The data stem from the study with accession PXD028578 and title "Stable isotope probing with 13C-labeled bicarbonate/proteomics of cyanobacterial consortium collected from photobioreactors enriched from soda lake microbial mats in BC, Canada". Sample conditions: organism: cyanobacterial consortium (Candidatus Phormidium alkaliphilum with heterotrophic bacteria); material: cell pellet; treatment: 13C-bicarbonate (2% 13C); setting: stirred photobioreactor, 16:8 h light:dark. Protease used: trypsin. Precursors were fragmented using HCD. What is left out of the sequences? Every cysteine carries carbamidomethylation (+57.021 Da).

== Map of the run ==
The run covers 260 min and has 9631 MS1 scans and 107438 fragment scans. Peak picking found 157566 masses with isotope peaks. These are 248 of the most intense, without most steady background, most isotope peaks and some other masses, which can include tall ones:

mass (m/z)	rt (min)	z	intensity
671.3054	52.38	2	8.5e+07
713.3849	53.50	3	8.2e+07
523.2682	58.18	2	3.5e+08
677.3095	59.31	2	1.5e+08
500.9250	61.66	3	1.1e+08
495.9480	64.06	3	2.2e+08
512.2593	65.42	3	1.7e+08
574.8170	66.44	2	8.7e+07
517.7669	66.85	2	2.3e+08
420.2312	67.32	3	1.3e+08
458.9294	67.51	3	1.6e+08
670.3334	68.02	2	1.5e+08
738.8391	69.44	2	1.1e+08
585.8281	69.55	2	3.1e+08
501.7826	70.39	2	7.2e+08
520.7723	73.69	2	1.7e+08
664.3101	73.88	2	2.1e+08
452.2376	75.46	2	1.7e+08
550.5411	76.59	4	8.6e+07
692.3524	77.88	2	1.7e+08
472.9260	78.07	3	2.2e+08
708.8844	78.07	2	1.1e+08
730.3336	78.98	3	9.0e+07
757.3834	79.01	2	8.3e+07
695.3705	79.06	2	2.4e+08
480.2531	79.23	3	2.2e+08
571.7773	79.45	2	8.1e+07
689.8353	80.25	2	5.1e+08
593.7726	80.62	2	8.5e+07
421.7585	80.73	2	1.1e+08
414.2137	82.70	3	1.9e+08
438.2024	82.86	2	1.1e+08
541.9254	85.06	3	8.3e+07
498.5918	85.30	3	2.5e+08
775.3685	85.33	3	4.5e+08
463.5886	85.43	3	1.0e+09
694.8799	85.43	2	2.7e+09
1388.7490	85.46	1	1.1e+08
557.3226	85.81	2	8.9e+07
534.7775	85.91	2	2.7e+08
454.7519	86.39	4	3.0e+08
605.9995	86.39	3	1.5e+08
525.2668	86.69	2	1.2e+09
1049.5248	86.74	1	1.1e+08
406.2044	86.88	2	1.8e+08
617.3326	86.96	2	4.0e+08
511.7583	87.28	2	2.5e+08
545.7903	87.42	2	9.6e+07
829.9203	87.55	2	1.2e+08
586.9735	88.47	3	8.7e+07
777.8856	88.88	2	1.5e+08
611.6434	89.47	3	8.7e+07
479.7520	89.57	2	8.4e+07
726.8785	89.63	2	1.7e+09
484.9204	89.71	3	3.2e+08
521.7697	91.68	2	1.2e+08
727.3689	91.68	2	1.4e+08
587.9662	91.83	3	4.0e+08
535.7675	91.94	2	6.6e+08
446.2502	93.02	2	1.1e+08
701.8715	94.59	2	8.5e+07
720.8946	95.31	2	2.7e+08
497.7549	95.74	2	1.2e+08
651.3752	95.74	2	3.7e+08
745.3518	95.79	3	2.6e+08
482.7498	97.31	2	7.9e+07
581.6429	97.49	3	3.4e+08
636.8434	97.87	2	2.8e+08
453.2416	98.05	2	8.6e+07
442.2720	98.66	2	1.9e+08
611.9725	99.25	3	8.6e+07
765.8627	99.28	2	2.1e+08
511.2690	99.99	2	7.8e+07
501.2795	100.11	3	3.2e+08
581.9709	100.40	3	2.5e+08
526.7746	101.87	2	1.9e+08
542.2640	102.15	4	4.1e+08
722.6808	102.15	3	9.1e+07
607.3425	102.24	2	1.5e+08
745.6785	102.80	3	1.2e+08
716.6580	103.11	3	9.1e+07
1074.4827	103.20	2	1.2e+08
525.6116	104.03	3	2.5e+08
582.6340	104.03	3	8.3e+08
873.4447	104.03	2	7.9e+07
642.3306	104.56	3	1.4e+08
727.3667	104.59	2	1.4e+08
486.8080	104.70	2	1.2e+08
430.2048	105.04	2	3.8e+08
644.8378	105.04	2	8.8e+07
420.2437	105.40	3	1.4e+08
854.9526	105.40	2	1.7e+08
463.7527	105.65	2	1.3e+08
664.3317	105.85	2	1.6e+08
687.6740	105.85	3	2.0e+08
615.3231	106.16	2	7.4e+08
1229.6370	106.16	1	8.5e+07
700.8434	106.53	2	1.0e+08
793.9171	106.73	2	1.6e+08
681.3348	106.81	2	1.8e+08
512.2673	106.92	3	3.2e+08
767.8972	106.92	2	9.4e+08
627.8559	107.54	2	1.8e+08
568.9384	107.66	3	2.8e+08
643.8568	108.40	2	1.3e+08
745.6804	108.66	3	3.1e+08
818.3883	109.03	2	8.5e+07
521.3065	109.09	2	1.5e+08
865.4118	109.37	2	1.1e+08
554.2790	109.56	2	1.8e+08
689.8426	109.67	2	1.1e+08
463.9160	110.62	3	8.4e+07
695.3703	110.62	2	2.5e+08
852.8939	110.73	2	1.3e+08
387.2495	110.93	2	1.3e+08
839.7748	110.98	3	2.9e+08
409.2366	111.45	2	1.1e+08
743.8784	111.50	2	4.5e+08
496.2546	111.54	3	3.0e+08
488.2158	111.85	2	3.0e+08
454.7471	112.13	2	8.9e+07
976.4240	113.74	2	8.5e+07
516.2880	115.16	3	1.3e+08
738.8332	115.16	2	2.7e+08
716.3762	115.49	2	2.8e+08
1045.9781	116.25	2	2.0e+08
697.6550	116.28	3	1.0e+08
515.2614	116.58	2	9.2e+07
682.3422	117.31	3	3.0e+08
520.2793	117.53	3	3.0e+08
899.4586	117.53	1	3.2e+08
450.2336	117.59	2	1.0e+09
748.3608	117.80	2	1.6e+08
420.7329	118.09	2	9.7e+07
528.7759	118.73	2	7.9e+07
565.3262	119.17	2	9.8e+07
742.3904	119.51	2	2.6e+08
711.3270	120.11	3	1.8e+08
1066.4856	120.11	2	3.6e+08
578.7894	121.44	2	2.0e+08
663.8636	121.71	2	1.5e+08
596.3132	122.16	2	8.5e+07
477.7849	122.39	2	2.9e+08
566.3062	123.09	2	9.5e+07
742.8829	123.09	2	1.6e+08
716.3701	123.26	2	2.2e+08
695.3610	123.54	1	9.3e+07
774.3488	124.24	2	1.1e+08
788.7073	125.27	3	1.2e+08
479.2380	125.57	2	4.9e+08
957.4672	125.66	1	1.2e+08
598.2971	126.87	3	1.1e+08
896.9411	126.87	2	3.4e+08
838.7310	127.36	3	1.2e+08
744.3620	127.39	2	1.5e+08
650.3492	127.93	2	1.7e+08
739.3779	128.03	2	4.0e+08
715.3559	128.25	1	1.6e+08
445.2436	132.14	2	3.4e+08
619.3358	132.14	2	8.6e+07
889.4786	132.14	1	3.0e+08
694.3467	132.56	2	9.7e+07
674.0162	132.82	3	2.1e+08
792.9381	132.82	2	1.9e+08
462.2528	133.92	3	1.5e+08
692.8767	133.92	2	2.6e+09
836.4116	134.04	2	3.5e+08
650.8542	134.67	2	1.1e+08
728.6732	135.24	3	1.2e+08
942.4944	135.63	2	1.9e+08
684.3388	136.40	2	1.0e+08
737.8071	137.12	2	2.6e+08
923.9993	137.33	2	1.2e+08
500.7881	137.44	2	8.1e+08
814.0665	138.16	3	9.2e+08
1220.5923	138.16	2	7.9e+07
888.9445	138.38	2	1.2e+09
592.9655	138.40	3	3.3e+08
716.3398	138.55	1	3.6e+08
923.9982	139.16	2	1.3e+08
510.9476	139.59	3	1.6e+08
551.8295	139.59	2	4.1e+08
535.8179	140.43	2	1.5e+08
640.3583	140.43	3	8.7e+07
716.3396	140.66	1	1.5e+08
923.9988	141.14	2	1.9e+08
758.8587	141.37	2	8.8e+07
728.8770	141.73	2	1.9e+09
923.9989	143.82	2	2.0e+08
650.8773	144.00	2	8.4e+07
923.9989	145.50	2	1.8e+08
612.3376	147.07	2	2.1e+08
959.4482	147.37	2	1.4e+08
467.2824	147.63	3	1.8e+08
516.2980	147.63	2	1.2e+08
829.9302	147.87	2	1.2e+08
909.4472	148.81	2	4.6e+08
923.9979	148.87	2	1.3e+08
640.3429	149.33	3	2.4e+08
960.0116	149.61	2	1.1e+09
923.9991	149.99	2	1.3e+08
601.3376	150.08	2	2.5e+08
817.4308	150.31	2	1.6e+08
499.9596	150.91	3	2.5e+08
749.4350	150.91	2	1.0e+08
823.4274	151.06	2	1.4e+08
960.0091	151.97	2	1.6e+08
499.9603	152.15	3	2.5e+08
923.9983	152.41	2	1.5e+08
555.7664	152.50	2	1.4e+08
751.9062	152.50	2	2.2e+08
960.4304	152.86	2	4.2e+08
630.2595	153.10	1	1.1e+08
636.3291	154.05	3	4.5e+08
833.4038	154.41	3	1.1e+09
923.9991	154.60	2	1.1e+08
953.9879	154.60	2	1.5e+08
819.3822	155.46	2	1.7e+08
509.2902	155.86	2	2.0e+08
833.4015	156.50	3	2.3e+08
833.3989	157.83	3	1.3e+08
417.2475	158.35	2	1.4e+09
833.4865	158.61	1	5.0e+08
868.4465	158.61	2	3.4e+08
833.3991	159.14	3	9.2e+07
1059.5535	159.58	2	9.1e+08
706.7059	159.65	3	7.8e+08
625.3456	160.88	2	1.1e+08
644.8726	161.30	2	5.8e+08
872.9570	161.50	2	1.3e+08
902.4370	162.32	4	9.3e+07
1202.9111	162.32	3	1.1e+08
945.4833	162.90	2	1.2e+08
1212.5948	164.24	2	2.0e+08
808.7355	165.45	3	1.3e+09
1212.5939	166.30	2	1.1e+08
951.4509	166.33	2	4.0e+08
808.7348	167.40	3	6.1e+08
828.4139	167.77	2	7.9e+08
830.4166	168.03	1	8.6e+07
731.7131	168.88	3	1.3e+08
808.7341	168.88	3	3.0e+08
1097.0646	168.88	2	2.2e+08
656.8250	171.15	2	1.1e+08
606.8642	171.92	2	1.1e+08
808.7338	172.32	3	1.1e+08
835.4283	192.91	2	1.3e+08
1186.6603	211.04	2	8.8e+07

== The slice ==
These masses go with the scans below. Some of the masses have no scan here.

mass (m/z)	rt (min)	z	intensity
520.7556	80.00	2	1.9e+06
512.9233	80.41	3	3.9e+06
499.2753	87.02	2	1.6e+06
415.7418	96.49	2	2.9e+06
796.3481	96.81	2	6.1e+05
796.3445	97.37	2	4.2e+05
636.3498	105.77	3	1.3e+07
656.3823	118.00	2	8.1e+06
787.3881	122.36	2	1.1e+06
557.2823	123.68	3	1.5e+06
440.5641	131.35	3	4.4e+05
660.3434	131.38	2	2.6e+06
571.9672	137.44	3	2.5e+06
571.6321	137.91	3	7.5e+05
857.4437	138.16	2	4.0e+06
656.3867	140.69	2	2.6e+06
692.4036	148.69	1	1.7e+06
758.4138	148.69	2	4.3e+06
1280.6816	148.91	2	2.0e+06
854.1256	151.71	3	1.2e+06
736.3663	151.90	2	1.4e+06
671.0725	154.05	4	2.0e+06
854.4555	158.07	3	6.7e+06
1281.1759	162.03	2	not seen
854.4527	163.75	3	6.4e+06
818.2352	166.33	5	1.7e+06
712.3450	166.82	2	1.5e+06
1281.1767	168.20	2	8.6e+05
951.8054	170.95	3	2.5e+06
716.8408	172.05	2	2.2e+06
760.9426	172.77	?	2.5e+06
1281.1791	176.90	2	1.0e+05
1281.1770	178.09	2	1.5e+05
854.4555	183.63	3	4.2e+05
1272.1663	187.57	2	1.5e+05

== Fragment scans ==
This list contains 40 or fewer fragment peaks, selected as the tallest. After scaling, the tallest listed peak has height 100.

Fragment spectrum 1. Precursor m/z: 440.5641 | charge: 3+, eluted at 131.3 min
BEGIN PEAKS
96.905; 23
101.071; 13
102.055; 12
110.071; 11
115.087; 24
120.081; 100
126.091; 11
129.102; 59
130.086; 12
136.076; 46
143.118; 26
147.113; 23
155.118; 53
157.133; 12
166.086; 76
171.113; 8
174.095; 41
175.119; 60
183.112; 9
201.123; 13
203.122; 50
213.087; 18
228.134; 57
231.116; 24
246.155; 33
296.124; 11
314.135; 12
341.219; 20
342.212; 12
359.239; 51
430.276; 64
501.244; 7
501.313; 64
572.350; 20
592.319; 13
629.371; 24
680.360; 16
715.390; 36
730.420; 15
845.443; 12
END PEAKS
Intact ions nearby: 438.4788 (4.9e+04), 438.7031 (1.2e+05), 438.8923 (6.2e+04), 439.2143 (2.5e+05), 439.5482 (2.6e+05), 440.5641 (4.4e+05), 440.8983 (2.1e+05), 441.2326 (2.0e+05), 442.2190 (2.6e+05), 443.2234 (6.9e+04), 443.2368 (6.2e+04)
Suggested sequence: VMFPDTGAAALAR (99%)
Peak annotations:
120.08	immonium F
175.12	y1
203.12	a2
213.09	int PD
231.12	b2
246.16	y2
296.12	int PDT-H2O
314.14	int PDT
342.21	y3-NH3
359.24	y3
430.28	y4
501.31	y5
572.35	y6
629.37	y7
730.42	y8
845.44	y9

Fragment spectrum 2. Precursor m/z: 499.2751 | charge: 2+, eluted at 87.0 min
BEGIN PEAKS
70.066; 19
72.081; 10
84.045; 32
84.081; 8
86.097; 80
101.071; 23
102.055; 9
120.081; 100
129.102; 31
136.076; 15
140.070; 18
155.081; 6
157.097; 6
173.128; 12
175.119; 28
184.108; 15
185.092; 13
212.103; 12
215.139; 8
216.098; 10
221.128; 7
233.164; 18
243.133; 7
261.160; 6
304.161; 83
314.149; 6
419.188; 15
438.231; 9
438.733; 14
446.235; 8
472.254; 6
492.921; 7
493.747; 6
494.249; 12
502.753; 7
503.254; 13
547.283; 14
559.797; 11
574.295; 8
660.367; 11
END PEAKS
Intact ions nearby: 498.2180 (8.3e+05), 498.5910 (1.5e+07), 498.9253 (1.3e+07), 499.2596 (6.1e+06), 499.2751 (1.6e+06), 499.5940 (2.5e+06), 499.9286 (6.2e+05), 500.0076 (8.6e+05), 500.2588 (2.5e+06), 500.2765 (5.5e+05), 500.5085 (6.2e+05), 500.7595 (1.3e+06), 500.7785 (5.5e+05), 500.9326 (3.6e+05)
Suggested sequence: GVGPLQVGDR (90%)
Peak annotations:
70.07	immonium P
72.08	immonium V
84.05	immonium Q-NH3
86.10	immonium L/I
101.07	immonium Q
129.10	a2
157.10	b2
175.12	y1
446.24	y4
574.30	y5

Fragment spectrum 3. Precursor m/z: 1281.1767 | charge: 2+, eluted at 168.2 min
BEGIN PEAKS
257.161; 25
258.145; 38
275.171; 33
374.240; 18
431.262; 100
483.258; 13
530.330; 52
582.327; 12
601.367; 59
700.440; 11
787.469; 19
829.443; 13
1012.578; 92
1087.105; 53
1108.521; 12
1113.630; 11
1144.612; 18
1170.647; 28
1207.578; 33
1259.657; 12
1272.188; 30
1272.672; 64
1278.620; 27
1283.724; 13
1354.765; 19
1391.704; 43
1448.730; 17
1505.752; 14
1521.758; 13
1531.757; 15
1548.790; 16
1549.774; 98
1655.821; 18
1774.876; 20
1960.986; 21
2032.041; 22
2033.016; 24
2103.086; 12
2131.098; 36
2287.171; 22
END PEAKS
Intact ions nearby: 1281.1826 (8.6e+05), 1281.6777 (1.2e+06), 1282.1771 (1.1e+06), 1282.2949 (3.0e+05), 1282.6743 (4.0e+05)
Suggested sequence: CLN(+0.98)GLRETYVALGTPGASVAVGVQK (90%)
Peak annotations:
257.16	y2-H2O
258.15	y2-NH3
275.17	y2
374.24	y3
431.26	y4
483.26	int PGASVA
530.33	y5
601.37	y6
700.44	y7
787.47	y8
1012.58	y11
1087.11	y22++
1108.52	b9
1113.63	y12
1144.61	y23++
1170.65	y13
1207.58	b10
1272.19	parent-H2O++
1272.67	parent-NH3++
1278.62	b11
1283.72	y14
1354.77	y15
1391.70	b12
1448.73	b13
1531.76	b14-H2O
1549.77	b14
1774.88	b17
1960.99	b19
2032.04	b20
2103.09	a21
2131.10	b21
2287.17	b23

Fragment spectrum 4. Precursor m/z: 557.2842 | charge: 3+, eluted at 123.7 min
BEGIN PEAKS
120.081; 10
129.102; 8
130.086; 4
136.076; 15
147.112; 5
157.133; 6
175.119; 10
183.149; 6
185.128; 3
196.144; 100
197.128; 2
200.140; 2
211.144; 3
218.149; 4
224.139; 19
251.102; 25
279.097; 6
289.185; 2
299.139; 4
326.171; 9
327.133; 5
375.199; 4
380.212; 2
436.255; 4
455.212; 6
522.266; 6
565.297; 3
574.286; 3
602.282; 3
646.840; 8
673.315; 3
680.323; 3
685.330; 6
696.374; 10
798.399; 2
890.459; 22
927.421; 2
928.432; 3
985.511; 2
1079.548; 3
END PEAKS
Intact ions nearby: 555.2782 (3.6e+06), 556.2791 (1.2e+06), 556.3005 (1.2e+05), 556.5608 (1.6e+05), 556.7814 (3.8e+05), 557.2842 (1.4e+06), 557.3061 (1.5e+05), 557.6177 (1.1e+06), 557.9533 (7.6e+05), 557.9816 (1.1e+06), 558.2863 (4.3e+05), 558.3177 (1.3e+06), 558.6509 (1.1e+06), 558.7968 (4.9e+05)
Suggested sequence: DYVGRPSPLYFAER (99%)
Peak annotations:
120.08	immonium F
136.08	immonium Y
175.12	y1
251.10	a2
279.10	b2
375.20	y3
522.27	y4
646.84	y11++
685.33	y5
696.37	y12++
985.51	b9
1079.55	y9

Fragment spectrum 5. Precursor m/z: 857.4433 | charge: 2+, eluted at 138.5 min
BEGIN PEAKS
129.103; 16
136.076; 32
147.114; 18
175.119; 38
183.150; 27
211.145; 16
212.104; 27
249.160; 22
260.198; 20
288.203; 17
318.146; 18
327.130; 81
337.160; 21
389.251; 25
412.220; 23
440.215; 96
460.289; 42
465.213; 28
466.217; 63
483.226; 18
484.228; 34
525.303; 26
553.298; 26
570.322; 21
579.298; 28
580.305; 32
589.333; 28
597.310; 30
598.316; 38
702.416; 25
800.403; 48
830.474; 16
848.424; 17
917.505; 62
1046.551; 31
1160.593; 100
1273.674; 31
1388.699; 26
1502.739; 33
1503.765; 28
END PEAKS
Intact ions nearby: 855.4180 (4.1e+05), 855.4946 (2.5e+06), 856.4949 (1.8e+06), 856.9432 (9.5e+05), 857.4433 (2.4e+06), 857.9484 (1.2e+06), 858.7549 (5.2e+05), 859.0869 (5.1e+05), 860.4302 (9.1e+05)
Suggested sequence: LPNDINESQLEATLR as its M+1 isotope (99%)
Peak annotations:
175.12	y1
183.15	a2
211.15	b2
212.10	int PN
288.20	y2
327.13	int PND
389.25	y3
412.22	a4
440.22	b4
460.29	y4
525.30	a5
553.30	b5
589.33	y5
702.42	y6
800.40	y14++
830.47	y7
848.42	parent-NH3++
917.51	y8
1046.55	y9
1160.59	y10
1273.67	y11
1388.70	y12
1502.74	y13

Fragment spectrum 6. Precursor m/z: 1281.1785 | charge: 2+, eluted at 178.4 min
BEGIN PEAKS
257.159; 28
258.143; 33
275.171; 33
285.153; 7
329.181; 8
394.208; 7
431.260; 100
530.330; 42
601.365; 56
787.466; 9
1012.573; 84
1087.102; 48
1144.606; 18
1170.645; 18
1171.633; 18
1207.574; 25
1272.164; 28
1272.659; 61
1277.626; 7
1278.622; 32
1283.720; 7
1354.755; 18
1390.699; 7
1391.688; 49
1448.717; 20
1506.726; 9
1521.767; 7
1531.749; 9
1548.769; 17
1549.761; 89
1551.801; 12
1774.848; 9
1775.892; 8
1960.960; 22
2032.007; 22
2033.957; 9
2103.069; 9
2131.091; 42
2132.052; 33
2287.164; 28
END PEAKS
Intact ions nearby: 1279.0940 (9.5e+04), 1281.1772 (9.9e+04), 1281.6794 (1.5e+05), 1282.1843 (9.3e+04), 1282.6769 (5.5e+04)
The same precursor as scan 3, but 10 min later. Shared peaks include that scan's y6, y8, y11, y13, y14, y15, y22++ and y23++.
Suggested sequence: CLN(+0.98)GLRETYVALGTPGASVAVGVQK (95%)
Peak annotations:
257.16	y2-H2O
258.14	y2-NH3
275.17	y2
285.15	int GVQ
329.18	int ASVA
431.26	y4
530.33	y5
601.37	y6
787.47	y8
1012.57	y11
1087.10	y22++
1144.61	y23++
1170.65	y13
1207.57	b10
1272.16	parent-H2O++
1272.66	parent-NH3++
1278.62	b11
1283.72	y14
1354.76	y15
1391.69	b12
1448.72	b13
1521.77	a14
1531.75	b14-H2O
1549.76	b14
1960.96	b19
2032.01	b20
2131.09	b21
2287.16	b23

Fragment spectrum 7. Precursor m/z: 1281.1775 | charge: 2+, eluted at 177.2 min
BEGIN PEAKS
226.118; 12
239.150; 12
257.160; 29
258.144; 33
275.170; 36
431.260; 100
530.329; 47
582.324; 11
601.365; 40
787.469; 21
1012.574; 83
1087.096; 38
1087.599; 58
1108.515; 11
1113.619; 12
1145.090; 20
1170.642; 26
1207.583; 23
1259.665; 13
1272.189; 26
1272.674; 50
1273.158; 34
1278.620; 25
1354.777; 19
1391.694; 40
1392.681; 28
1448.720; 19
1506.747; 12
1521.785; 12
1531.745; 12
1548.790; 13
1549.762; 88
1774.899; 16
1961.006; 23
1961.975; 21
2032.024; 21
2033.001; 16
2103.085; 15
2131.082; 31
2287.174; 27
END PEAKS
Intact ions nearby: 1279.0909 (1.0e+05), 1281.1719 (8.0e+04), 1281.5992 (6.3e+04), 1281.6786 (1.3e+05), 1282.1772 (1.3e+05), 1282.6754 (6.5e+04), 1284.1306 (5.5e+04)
The same precursor as scan 3, but 9 min later. The peaks in common include scan 3's y5, y6, y8, y11, y12, y13, y15 and y22++.
Suggested sequence: CLN(+0.98)GLRETYVALGTPGASVAVGVQK (90%)
Peak annotations:
226.12	int PGA
257.16	y2-H2O
258.14	y2-NH3
275.17	y2
431.26	y4
530.33	y5
601.37	y6
787.47	y8
1012.57	y11
1087.10	y22++
1087.60	y22++ 13C
1108.52	b9
1113.62	y12
1170.64	y13
1207.58	b10
1272.19	parent-H2O++
1272.67	parent-NH3++
1278.62	b11
1354.78	y15
1391.69	b12
1448.72	b13
1531.75	b14-H2O
1549.76	b14
1774.90	b17
1961.01	b19
2032.02	b20
2103.09	a21
2131.08	b21
2287.17	b23

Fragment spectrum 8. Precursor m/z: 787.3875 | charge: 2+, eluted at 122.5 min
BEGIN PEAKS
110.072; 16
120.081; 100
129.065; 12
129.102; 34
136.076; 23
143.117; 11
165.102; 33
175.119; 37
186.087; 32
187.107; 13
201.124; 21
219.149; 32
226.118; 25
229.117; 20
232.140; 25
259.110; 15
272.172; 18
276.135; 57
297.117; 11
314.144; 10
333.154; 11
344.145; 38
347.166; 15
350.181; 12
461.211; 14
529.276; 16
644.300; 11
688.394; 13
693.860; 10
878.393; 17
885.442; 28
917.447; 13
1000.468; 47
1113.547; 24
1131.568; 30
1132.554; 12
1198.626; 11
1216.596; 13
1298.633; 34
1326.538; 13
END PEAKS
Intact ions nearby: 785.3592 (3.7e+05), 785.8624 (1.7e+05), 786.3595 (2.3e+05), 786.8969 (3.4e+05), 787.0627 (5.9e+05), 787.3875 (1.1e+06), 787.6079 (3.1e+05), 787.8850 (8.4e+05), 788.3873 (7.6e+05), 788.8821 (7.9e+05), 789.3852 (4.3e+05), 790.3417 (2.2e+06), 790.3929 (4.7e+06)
Suggested sequence: FQGQIDVPLNDN(+0.98)GR (98%)
Peak annotations:
120.08	immonium F
175.12	y1
186.09	int QG
201.12	int ID-CO
229.12	int ID
232.14	y2
259.11	b2-NH3
276.14	b2
314.14	int QGQ
333.15	b3
347.17	y3
461.21	b4
885.44	b8
1000.47	y9
1113.55	y10
1298.63	y12

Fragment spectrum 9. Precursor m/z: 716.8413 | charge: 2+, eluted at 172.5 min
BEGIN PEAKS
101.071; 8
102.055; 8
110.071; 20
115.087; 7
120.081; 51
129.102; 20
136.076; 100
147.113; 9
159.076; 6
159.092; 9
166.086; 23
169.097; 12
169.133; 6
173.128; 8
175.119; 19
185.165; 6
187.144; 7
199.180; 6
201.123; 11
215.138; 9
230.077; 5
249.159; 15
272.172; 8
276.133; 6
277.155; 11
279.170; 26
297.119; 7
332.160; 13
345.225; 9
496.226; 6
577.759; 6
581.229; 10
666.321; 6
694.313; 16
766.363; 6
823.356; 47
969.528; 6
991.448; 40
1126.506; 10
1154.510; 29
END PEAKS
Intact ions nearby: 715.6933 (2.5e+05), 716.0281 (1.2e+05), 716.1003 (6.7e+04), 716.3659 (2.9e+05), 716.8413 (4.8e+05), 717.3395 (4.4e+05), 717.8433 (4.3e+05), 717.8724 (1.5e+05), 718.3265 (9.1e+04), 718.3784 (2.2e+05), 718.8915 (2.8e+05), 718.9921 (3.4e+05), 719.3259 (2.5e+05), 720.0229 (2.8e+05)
Suggested sequence: NDVDHLEPAYLF (99%)
Peak annotations:
102.06	immonium E
110.07	immonium H
120.08	immonium F
136.08	immonium Y
166.09	y1
169.10	int PA
230.08	b2
249.16	int YL-CO
277.16	int YL
279.17	y2
332.16	int PAY
496.23	b9++
577.76	b10++
581.23	b5
666.32	a6
694.31	b6
823.36	b7
991.45	b9
1154.51	b10

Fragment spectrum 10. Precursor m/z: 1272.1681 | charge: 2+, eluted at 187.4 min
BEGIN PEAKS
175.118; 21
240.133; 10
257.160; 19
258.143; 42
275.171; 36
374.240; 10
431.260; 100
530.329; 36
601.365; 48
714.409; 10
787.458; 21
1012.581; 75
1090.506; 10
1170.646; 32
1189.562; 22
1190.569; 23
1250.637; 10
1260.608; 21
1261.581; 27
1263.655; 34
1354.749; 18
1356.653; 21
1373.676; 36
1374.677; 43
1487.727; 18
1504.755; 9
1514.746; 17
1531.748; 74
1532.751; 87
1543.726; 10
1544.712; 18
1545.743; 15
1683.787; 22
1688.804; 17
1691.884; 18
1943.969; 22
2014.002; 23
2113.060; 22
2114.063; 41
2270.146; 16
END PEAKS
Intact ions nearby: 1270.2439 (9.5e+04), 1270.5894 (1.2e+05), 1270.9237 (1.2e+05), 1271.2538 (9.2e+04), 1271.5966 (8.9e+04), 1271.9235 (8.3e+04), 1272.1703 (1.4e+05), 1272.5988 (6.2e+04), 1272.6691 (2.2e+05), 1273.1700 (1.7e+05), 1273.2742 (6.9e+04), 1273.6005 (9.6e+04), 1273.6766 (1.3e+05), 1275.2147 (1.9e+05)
Suggested sequence: CLN(-17.03)GLRETYVALGTPGASVAVGVQK (35%); alternatively something unlisted (65%)
Peak annotations:
257.16	y2-H2O
258.14	y2-NH3
275.17	y2
374.24	y3
431.26	y4
530.33	y5
601.37	y6
787.46	y8
1012.58	y11
1090.51	b9
1170.65	y13
1189.56	b10
1190.57	b10 13C
1260.61	b11
1263.66	parent-NH3++
1354.75	y15
1356.65	b12-NH3
1373.68	b12
1374.68	b12 13C
1514.75	b14-NH3
1531.75	b14
1532.75	b14 13C
2014.00	b20
2113.06	b21
2114.06	b21 13C

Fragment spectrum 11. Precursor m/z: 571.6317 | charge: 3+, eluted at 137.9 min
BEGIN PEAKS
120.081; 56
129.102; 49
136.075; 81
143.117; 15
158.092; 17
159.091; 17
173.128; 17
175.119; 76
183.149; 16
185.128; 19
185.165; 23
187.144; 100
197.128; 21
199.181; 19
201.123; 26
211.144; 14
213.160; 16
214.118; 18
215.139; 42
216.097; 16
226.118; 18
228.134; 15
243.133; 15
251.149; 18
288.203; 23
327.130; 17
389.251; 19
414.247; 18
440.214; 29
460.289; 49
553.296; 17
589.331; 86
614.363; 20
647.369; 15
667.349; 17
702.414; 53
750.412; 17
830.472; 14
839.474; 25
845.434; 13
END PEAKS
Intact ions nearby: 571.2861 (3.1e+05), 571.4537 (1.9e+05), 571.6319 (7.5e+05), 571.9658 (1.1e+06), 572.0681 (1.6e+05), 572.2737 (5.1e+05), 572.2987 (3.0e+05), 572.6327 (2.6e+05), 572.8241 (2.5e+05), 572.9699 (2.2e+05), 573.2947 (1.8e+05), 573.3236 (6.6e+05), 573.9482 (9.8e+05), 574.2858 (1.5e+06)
Suggested sequence: LPNDINESQLEATLR (99%)
Peak annotations:
158.09	y1-NH3
175.12	y1
183.15	a2
211.14	b2
288.20	y2
327.13	int PND
389.25	y3
440.21	b4
460.29	y4
553.30	b5
589.33	y5
702.41	y6
830.47	y7

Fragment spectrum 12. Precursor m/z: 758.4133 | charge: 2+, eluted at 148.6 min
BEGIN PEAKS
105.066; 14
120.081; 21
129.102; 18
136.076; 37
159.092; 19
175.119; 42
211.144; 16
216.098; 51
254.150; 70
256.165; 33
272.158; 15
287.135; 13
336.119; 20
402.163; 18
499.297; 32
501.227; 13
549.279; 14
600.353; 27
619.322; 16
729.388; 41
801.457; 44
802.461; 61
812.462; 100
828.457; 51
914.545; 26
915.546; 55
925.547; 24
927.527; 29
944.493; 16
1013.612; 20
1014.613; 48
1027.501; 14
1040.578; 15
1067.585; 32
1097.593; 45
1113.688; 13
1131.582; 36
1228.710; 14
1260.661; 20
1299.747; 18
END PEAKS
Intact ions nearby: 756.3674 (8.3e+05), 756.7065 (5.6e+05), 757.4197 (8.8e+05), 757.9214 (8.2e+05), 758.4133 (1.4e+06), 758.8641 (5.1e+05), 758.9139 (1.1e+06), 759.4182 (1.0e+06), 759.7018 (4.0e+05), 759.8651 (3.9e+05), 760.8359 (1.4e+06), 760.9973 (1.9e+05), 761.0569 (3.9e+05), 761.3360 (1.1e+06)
Suggested sequence: AALYGDLPAEQLVR (90%)
Peak annotations:
136.08	immonium Y
175.12	y1
256.17	b3
336.12	int YGD
812.46	y7
925.55	y8
1040.58	y9
1097.59	y10
1260.66	y11

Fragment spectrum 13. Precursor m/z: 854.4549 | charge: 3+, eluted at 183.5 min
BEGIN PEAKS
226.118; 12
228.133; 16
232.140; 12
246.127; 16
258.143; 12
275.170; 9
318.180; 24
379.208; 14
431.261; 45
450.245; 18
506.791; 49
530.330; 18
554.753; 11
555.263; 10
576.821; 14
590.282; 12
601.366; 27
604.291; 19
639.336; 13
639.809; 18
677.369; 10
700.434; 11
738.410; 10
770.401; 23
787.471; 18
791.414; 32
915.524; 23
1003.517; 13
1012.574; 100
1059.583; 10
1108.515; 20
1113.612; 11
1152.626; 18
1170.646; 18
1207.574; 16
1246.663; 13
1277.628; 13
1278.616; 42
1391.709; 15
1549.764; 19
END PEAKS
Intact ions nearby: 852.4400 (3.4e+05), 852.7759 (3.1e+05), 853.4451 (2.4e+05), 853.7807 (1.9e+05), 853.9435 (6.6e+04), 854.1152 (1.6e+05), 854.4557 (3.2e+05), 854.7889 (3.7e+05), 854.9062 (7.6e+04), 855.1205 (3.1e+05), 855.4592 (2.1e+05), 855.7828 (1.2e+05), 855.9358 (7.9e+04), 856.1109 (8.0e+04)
Same neutral mass as scan 6, at another charge, but 5 min later. The peaks in common include that scan's b14, y2, y4, y5, y6, y8, y11 and y13.
Suggested sequence: CLN(+0.98)GLRETYVALGTPGASVAVGVQK (90%)
Peak annotations:
226.12	int PGA
228.13	int VQ
246.13	a2
258.14	y2-NH3
275.17	y2
431.26	y4
506.79	y11++
530.33	y5
554.75	b9++
576.82	y13-H2O++
601.37	y6
604.29	b10++
639.81	b11++
700.43	y7
787.47	y8
915.52	y10
1012.57	y11
1108.52	b9
1113.61	y12
1152.63	y13-H2O
1170.65	y13
1207.57	b10
1278.62	b11
1391.71	b12
1549.76	b14

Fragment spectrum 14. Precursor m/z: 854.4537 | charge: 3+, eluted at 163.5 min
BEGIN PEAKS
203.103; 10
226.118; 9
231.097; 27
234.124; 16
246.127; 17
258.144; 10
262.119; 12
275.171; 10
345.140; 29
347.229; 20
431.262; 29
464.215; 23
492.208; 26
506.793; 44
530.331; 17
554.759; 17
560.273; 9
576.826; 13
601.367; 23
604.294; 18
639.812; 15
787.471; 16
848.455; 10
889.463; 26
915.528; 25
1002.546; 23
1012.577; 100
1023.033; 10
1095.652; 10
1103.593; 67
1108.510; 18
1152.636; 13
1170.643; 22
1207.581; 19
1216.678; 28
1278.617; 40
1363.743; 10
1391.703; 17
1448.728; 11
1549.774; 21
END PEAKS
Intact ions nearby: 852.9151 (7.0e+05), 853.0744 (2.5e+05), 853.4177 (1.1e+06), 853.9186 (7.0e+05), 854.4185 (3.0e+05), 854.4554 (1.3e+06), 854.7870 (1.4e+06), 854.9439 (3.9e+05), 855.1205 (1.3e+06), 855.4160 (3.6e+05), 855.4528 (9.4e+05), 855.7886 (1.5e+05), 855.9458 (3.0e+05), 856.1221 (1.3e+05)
The same neutral mass as scan 3, in a different charge state, but 5 min earlier. Recurring here: scan 3's b14, y2, y4, y5, y6, y8, y11 and y13.
Suggested sequence: CLN(+0.98)GLRETYVALGTPGASVAVGVQK (90%)
Peak annotations:
203.10	int ET-CO
226.12	int PGA
231.10	int ET
246.13	a2
258.14	y2-NH3
275.17	y2
431.26	y4
506.79	y11++
530.33	y5
554.76	b9++
576.83	y13-H2O++
601.37	y6
604.29	b10++
639.81	b11++
787.47	y8
848.46	parent-H2O+++
915.53	y10
1012.58	y11
1108.51	b9
1152.64	y13-H2O
1170.64	y13
1207.58	b10
1278.62	b11
1391.70	b12
1448.73	b13
1549.77	b14

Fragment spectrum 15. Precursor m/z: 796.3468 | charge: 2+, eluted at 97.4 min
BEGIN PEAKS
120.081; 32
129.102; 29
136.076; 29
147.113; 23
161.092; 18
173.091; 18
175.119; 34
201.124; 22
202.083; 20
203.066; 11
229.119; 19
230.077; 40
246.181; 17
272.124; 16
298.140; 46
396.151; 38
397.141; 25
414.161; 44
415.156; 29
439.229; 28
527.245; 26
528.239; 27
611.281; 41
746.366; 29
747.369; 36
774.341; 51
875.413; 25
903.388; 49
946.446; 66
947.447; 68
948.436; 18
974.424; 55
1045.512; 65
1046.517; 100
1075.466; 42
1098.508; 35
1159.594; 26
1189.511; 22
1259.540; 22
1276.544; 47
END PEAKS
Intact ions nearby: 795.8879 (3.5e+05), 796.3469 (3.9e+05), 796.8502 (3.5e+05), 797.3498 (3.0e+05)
Suggested sequence: DSISNTAEYGDYTR (99%)
Peak annotations:
136.08	immonium Y
175.12	y1
203.07	b2
298.14	b3-H2O
439.23	y3
611.28	y5
774.34	y6
903.39	y7
974.42	y8
1075.47	y9
1189.51	y10
1276.54	y11

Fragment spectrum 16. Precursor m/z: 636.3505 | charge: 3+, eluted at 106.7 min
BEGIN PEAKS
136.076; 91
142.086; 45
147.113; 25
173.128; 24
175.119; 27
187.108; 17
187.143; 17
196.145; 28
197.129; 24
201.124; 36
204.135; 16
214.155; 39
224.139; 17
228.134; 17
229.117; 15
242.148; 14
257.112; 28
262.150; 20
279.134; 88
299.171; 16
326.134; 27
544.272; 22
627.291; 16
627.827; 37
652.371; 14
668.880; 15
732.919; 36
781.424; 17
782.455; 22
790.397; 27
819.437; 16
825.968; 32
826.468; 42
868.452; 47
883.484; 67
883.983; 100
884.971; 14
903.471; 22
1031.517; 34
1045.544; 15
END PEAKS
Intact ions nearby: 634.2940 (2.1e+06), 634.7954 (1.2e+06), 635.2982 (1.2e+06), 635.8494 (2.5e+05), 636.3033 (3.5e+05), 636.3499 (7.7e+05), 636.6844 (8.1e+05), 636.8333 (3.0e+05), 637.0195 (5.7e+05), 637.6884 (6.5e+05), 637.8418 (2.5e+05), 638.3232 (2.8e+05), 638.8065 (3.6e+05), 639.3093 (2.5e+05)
Suggested sequence: (+42.01)-VDSVQRPVADEIRPGVK (90%)
Peak annotations:
142.09	b1
147.11	y1
229.12	a2
257.11	b2
326.13	b3-H2O
668.88	y12++
732.92	y13++
782.46	y14++
825.97	y15++
826.47	y15++ 13C
883.48	y16++
883.98	y16++ 13C

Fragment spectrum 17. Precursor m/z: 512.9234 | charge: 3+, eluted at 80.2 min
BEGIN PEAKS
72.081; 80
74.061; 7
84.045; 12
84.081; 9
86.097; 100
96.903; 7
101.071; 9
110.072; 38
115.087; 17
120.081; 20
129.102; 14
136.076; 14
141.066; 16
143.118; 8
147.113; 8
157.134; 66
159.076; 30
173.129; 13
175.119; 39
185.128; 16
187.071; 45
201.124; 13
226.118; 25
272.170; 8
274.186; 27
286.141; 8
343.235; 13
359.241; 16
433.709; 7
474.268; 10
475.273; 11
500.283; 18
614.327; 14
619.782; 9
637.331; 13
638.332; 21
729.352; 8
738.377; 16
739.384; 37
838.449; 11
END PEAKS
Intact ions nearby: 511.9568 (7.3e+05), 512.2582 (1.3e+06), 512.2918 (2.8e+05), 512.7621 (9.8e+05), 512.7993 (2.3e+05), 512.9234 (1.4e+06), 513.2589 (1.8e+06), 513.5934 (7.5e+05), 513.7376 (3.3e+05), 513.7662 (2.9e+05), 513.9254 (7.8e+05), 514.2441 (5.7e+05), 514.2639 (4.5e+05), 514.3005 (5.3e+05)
Suggested sequence: ALPQFNHDNPEVR (99%)
Peak annotations:
72.08	immonium V
84.05	immonium E-H2O
86.10	immonium L/I
101.07	immonium Q
110.07	immonium H
120.08	immonium F
157.13	a2
175.12	y1
185.13	b2
226.12	int PQ
274.19	y2
433.71	y7++
500.28	y4
614.33	y5
619.78	y10-NH3++
729.35	y6

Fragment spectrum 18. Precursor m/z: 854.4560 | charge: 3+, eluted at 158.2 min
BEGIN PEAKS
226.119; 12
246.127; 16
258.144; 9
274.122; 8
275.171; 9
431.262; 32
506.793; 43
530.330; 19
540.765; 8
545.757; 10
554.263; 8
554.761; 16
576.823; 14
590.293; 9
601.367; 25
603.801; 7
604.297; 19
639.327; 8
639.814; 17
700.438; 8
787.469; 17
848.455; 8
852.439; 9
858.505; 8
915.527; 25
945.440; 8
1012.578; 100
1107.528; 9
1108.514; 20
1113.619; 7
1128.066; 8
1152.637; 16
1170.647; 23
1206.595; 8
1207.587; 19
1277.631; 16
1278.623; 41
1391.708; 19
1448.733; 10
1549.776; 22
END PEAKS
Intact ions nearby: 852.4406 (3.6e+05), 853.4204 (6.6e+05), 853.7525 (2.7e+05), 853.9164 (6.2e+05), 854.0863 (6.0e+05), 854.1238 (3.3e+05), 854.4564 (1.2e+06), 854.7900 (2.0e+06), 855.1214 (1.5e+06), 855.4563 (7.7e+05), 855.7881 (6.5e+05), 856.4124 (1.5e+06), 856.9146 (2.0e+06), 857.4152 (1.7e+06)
Same precursor as scan 13, but 25 min earlier. Shared peaks include that scan's y6, y7, y8, y10, y11, y11++, y12 and y13.
Suggested sequence: CLN(+0.98)GLRETYVALGTPGASVAVGVQK (90%)
Peak annotations:
226.12	int PGA
246.13	a2
258.14	y2-NH3
274.12	b2
275.17	y2
431.26	y4
506.79	y11++
530.33	y5
545.76	b9-H2O++
554.76	b9++
576.82	y13-H2O++
601.37	y6
604.30	b10++
639.81	b11++
700.44	y7
787.47	y8
848.46	parent-H2O+++
852.44	b16++
858.51	y9
915.53	y10
945.44	b8
1012.58	y11
1108.51	b9
1113.62	y12
1152.64	y13-H2O
1170.65	y13
1207.59	b10
1278.62	b11
1391.71	b12
1448.73	b13
1549.78	b14

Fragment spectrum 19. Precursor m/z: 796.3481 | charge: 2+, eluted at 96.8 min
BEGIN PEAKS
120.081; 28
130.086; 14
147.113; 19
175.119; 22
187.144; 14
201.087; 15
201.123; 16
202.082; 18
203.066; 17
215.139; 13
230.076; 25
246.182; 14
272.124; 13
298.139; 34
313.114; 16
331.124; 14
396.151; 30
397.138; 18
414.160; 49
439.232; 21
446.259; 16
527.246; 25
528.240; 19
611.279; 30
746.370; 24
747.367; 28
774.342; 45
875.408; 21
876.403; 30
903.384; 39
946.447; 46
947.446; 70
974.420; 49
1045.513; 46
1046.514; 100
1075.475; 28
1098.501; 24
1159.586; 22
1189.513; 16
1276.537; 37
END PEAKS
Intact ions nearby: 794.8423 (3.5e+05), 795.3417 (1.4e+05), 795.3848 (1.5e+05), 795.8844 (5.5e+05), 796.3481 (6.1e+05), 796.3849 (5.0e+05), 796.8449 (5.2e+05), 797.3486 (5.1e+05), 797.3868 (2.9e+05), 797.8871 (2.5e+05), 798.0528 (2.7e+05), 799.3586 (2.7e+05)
Same precursor as scan 15. Recurring here: scan 15's y3, y5, y6, y7, y8, y9, y10 and y11.
Suggested sequence: DSISNTAEYGDYTR (99%)
Peak annotations:
175.12	y1
203.07	b2
298.14	b3-H2O
439.23	y3
611.28	y5
774.34	y6
903.38	y7
974.42	y8
1075.48	y9
1189.51	y10
1276.54	y11

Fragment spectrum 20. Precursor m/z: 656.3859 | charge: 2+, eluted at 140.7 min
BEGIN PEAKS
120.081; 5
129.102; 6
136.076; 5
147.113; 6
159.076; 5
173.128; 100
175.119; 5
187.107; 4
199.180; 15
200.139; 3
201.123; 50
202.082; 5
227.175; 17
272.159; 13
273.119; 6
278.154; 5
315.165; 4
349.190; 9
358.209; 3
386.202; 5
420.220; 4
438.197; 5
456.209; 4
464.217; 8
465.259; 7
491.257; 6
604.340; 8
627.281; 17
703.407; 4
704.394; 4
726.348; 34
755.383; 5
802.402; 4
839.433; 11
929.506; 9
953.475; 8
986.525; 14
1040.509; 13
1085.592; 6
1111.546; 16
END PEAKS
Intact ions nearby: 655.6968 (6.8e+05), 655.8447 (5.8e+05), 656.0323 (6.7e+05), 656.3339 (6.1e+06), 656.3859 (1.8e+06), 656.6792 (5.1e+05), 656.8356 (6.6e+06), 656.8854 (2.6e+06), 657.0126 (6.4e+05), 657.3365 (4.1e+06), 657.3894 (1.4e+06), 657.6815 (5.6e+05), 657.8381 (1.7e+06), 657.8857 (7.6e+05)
Suggested sequence: LLVGPEVLAGSTR (99%)
Peak annotations:
175.12	y1
199.18	a2
227.18	b2
420.22	y4
465.26	y9++
491.26	y5
604.34	y6
703.41	y7
929.51	y9
986.53	y10
1085.59	y11

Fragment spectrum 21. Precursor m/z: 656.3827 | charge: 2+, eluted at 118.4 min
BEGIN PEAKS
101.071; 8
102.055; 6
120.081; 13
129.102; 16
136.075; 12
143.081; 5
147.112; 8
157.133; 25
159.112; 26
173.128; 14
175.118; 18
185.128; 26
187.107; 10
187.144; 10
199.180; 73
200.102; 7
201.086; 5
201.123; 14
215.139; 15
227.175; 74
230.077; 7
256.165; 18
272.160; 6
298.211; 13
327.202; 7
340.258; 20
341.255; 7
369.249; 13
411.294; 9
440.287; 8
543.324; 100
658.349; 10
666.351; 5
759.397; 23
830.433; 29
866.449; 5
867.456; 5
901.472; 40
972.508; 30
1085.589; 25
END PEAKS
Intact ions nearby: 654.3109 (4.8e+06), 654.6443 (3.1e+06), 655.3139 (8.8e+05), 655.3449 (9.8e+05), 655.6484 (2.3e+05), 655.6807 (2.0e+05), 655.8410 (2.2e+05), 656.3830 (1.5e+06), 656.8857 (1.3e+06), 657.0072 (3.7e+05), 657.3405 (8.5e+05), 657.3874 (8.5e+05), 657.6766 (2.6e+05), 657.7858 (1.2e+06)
Suggested sequence: IILAAATDPATVR (99%)
Peak annotations:
143.08	int AA
157.13	int LA-CO
173.13	int TV-CO
175.12	y1
185.13	int LA
199.18	a2
201.12	int TV
227.18	b2
256.17	int LAA
272.16	int ATV
298.21	int ILA
327.20	int LAAA
340.26	b3
369.25	int ILAA
411.29	b4
543.32	y5
658.35	y6
759.40	y7
830.43	y8
901.47	y9
972.51	y10
1085.59	y11

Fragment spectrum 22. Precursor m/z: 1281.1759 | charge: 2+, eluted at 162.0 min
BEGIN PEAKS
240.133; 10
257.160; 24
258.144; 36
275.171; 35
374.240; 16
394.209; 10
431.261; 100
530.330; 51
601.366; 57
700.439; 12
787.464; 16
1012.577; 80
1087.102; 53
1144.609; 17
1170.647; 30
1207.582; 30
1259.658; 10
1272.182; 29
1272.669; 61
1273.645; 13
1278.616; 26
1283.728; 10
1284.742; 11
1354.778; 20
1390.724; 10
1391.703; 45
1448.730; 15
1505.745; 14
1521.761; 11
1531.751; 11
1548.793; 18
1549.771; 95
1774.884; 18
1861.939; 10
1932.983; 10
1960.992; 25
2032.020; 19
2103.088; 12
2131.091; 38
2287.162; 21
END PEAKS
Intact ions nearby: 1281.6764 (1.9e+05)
Same precursor as scan 3, but 6 min earlier. Shared peaks include scan 3's y7, y8, y11, y13, y14, y15, y22++ and y23++.
Suggested sequence: CLN(+0.98)GLRETYVALGTPGASVAVGVQK (90%)
Peak annotations:
257.16	y2-H2O
258.14	y2-NH3
275.17	y2
374.24	y3
431.26	y4
530.33	y5
601.37	y6
700.44	y7
787.46	y8
1012.58	y11
1087.10	y22++
1144.61	y23++
1170.65	y13
1207.58	b10
1272.18	parent-H2O++
1272.67	parent-NH3++
1278.62	b11
1283.73	y14
1284.74	y14 13C
1354.78	y15
1391.70	b12
1448.73	b13
1531.75	b14-H2O
1549.77	b14
1774.88	b17
1861.94	b18
1932.98	a19
1960.99	b19
2032.02	b20
2103.09	a21
2131.09	b21
2287.16	b23

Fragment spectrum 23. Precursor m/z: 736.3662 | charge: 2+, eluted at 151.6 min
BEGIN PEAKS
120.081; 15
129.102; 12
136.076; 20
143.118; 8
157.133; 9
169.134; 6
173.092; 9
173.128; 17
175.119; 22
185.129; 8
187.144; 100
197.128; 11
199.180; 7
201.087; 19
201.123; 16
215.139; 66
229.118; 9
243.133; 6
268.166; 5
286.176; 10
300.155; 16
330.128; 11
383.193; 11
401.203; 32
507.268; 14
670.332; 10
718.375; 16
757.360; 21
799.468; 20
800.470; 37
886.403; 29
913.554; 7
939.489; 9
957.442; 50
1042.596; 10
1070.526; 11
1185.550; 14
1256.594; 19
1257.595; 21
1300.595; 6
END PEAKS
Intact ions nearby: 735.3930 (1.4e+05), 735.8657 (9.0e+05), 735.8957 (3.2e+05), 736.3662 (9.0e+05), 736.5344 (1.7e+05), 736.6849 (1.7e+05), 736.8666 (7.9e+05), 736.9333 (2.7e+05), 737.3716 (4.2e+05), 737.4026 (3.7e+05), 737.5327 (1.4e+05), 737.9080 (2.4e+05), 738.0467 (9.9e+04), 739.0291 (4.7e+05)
Suggested sequence: TLADIAESYGFQR as its M+1 isotope (99%)
Peak annotations:
120.08	immonium F
136.08	immonium Y
157.13	int LA-CO
173.09	int AE-CO
175.12	y1
185.13	int LA
187.14	a2
197.13	b2-H2O
201.09	int AE
201.12	int DI-CO
215.14	b2
229.12	int DI
268.17	b3-H2O
286.18	b3
300.16	int LAD
383.19	b4-H2O
401.20	b4
507.27	y4
670.33	y5
757.36	y6
886.40	y7
957.44	y8
1070.53	y9
1185.55	y10
1256.59	y11
1257.60	y11 13C

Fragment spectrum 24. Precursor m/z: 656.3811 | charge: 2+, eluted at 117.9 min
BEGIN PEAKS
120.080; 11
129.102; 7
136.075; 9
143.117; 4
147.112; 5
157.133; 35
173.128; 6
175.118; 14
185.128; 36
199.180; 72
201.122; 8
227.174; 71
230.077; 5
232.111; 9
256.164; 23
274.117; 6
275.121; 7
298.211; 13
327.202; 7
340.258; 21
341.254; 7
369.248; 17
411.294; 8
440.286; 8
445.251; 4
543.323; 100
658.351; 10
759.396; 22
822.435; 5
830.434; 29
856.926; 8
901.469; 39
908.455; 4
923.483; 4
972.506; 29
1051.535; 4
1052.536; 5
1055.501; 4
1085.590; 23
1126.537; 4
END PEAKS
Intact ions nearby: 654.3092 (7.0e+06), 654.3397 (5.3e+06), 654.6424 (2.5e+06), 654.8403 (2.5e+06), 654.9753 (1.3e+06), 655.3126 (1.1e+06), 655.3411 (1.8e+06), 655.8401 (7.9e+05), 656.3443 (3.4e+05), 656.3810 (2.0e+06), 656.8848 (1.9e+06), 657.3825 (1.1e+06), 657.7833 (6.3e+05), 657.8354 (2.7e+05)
The same precursor as scan 21. Shared peaks include that scan's y1, y5, y6, y7, y8, y9, y10 and y11.
Suggested sequence: IILAAATDPATVR (90%)
Peak annotations:
157.13	int LA-CO
173.13	int TV-CO
175.12	y1
185.13	int LA
199.18	a2
201.12	int TV
227.17	b2
256.16	int LAA
298.21	int ILA
327.20	int LAAA
340.26	b3
369.25	int ILAA
411.29	b4
543.32	y5
658.35	y6
759.40	y7
830.43	y8
901.47	y9
972.51	y10
1085.59	y11

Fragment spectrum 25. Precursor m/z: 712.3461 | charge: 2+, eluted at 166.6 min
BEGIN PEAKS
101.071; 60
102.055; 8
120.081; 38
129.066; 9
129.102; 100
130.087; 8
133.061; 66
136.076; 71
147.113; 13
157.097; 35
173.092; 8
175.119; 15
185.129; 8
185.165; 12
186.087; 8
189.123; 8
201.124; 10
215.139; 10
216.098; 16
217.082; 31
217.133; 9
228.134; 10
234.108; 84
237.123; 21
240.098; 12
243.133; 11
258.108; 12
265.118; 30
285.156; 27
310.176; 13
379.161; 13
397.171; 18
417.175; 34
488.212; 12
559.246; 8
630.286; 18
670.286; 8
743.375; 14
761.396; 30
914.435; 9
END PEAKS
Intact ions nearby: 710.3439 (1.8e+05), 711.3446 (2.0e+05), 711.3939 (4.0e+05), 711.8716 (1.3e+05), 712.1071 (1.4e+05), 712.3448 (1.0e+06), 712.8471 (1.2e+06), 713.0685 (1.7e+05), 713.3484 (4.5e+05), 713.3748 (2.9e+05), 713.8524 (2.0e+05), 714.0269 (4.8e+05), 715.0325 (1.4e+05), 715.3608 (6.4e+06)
Suggested sequence: not identified

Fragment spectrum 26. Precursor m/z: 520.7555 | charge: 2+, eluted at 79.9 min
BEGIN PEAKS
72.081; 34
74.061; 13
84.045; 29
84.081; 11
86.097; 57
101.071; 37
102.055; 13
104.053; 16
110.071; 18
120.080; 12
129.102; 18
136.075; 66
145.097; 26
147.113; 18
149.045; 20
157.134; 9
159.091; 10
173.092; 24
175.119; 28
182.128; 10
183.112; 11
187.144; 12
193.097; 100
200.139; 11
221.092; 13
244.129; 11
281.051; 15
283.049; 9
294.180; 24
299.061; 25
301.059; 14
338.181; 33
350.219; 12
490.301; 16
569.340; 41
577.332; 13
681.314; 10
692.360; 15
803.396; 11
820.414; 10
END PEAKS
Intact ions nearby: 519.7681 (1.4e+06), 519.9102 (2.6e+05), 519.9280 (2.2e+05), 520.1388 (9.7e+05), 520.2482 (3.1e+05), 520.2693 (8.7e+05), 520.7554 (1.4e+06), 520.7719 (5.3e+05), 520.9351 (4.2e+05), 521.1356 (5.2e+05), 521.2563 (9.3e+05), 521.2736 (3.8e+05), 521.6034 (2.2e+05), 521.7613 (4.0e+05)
Suggested sequence: GYQDSPVFK (99%)
Peak annotations:
72.08	immonium V
84.05	immonium Q-NH3
84.08	immonium K-NH3
101.07	immonium Q
120.08	immonium F
129.10	y1-H2O
136.08	immonium Y
147.11	y1
193.10	a2
221.09	b2
294.18	y2
490.30	y4
577.33	y5
692.36	y6
803.40	y7-NH3
820.41	y7

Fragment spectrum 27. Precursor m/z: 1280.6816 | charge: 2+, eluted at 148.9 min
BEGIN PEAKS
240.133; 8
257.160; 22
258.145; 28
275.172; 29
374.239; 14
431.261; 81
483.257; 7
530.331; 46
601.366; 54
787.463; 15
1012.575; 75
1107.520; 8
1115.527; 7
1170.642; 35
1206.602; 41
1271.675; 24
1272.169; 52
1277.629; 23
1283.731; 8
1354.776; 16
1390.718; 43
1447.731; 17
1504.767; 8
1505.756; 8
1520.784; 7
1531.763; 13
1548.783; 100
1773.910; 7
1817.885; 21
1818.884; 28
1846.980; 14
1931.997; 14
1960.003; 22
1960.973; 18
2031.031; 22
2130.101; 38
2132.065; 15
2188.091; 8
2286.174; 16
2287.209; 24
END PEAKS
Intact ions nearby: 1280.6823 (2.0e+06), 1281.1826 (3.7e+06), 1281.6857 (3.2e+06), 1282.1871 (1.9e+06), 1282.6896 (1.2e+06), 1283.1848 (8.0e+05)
Compared with scan 22, the neutral mass is about 0.99 Da lighter. Recurring here: that scan's y4, y5, y6, y8, y11, y13, y14 and y15. Shifted by that mass: that scan's b10 to 1206.60, b11 to 1277.63, b12 to 1390.72, b13 to 1447.73, b14 to 1548.78.
Suggested sequence: CLNGLRETYVALGTPGASVAVGVQK (99%)
Peak annotations:
257.16	y2-H2O
258.15	y2-NH3
275.17	y2
374.24	y3
431.26	y4
483.26	int PGASVA
530.33	y5
601.37	y6
787.46	y8
1012.58	y11
1107.52	b9
1170.64	y13
1206.60	b10
1271.68	parent-H2O++
1272.17	parent-NH3++
1277.63	b11
1283.73	y14
1354.78	y15
1390.72	b12
1447.73	b13
1520.78	a14
1531.76	b14-NH3
1548.78	b14
1773.91	b17
1846.98	y19
1932.00	a19
1960.00	b19
2031.03	b20
2130.10	b21
2286.17	b23
2287.21	y23

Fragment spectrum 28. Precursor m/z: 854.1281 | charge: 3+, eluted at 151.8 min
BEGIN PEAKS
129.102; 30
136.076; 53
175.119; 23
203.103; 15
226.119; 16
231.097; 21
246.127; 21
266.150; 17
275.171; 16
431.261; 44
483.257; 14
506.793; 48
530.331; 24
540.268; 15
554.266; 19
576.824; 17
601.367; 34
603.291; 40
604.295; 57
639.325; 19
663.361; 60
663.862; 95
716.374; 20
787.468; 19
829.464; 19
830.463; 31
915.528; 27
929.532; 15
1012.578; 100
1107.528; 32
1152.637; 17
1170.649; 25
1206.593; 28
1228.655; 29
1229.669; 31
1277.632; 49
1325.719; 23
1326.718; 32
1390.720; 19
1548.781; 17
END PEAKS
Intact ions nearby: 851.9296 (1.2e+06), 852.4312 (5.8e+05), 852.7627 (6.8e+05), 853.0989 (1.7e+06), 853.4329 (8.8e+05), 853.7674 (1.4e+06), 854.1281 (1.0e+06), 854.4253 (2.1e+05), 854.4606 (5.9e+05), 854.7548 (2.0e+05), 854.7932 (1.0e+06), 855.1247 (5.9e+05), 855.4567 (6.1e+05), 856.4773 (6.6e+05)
The same neutral mass as scan 27, in a different charge state, but 3 min later. Recurring here: scan 27's b14, y2, y4, y5, y6, y8, y11 and y13.
Suggested sequence: CLNGLRETYVALGTPGASVAVGVQK (90%)
Peak annotations:
129.10	y1-H2O
136.08	immonium Y
203.10	int ET-CO
226.12	int PGA
231.10	int ET
246.13	a2
275.17	y2
431.26	y4
483.26	int PGASVA
506.79	y11++
530.33	y5
554.27	b9++
576.82	y13-H2O++
601.37	y6
639.33	b11++
787.47	y8
915.53	y10
1012.58	y11
1107.53	b9
1152.64	y13-H2O
1170.65	y13
1206.59	b10
1277.63	b11
1390.72	b12
1548.78	b14

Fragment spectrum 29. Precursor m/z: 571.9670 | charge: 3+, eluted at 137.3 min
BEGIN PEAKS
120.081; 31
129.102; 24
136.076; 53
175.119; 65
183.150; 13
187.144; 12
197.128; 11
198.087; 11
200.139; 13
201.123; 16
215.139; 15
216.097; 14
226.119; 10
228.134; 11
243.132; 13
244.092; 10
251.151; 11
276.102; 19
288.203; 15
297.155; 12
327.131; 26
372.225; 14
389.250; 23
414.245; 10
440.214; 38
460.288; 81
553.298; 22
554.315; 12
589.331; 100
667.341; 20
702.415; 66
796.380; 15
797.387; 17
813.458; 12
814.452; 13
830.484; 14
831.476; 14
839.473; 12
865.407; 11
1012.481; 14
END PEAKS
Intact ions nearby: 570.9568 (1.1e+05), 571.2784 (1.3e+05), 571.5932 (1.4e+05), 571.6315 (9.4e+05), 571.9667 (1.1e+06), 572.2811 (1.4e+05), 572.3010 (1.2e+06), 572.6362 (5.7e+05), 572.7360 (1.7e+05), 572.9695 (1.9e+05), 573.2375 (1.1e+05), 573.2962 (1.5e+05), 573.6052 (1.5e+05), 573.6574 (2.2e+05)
Suggested sequence: LPNDINESQLEATLR as its M+1 isotope (99%)
Peak annotations:
175.12	y1
183.15	a2
187.14	int TL-CO
197.13	int TL-H2O
198.09	int SQ-H2O
200.14	int IN-CO
215.14	int TL
216.10	int SQ
228.13	int IN
243.13	int LE
244.09	int NE
288.20	y2
327.13	int PND
372.23	y3-NH3
389.25	y3
440.21	b4
460.29	y4
553.30	b5
589.33	y5
667.34	b6
702.42	y6
796.38	b7
797.39	b7 13C
865.41	b8-H2O

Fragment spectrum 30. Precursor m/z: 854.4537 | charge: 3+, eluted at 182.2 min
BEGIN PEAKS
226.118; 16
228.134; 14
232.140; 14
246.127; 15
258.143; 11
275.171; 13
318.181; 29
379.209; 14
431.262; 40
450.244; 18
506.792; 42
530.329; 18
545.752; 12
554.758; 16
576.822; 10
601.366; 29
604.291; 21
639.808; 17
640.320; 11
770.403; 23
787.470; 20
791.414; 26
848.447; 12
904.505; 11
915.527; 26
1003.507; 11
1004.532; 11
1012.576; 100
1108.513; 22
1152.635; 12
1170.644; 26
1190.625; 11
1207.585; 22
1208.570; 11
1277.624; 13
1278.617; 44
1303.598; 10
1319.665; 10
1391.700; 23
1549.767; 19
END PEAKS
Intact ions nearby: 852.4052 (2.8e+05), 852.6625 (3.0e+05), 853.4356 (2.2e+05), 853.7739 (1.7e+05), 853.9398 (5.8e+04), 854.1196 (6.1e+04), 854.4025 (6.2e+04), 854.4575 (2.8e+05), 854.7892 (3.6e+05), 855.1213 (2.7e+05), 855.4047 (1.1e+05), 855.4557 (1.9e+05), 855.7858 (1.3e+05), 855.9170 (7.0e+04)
The same precursor as scan 14, but 19 min later. Recurring here: scan 14's y4, y5, y6, y8, y10, y11, y11++ and y13.
Suggested sequence: CLN(+0.98)GLRETYVALGTPGASVAVGVQK (80%); alternatively something unlisted (20%)
Peak annotations:
226.12	int PGA
228.13	int VQ
246.13	a2
258.14	y2-NH3
275.17	y2
431.26	y4
506.79	y11++
530.33	y5
545.75	b9-H2O++
554.76	b9++
576.82	y13-H2O++
601.37	y6
604.29	b10++
639.81	b11++
787.47	y8
848.45	parent-H2O+++
915.53	y10
1012.58	y11
1108.51	b9
1152.64	y13-H2O
1170.64	y13
1207.59	b10
1278.62	b11
1391.70	b12
1549.77	b14

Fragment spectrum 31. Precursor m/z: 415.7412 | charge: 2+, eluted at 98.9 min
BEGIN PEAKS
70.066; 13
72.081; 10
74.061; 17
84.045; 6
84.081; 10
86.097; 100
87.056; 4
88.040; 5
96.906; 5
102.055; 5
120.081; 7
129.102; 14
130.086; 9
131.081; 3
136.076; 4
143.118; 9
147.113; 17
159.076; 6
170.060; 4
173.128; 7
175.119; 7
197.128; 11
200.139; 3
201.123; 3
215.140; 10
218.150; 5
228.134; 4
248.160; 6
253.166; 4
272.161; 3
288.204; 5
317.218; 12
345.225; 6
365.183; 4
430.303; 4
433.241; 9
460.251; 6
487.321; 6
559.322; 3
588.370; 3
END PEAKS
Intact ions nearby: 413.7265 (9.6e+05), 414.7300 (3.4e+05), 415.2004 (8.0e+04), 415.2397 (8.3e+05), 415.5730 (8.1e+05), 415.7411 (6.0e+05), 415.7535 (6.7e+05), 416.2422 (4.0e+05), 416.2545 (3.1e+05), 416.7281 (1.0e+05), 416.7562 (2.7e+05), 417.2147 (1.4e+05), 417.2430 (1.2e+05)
Suggested sequence: TGLVDLGR (99%)
Peak annotations:
72.08	immonium V
74.06	a1
86.10	immonium L/I
88.04	immonium D
131.08	a2
159.08	b2
175.12	y1
272.16	b3
345.23	y3
460.25	y4
559.32	y5

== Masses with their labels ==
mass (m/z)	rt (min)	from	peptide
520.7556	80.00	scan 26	GYQDSPVFK
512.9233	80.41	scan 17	ALPQFNHDNPEVR
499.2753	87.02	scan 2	GVGPLQVGDR
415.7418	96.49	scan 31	TGLVDLGR
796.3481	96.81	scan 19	DSISNTAEYGDYTR
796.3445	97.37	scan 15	DSISNTAEYGDYTR
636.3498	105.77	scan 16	(+42.01)-VDSVQRPVADEIRPGVK
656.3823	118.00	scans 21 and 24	IILAAATDPATVR
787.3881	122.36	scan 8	FQGQIDVPLNDN(+0.98)GR
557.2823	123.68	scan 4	DYVGRPSPLYFAER
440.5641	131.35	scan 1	VMFPDTGAAALAR
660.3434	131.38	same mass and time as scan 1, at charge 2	VMFPDTGAAALAR
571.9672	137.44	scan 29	LPNDINESQLEATLR as its M+1 isotope
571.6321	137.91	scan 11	LPNDINESQLEATLR
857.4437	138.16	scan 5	LPNDINESQLEATLR as its M+1 isotope
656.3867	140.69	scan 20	LLVGPEVLAGSTR
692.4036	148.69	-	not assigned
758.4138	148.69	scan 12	AALYGDLPAEQLVR
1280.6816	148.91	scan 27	CLNGLRETYVALGTPGASVAVGVQK
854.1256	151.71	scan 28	CLNGLRETYVALGTPGASVAVGVQK
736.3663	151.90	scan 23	TLADIAESYGFQR as its M+1 isotope
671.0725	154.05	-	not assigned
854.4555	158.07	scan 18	CLN(+0.98)GLRETYVALGTPGASVAVGVQK
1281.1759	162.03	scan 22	CLN(+0.98)GLRETYVALGTPGASVAVGVQK
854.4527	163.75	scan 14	CLN(+0.98)GLRETYVALGTPGASVAVGVQK
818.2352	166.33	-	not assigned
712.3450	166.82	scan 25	not assigned
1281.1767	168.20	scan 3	CLN(+0.98)GLRETYVALGTPGASVAVGVQK
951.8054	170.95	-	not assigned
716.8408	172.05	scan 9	NDVDHLEPAYLF
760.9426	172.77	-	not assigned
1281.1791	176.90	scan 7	CLN(+0.98)GLRETYVALGTPGASVAVGVQK
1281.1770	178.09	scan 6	CLN(+0.98)GLRETYVALGTPGASVAVGVQK
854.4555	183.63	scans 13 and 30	CLN(+0.98)GLRETYVALGTPGASVAVGVQK
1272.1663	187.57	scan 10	CLN(-17.03)GLRETYVALGTPGASVAVGVQK (only a guess)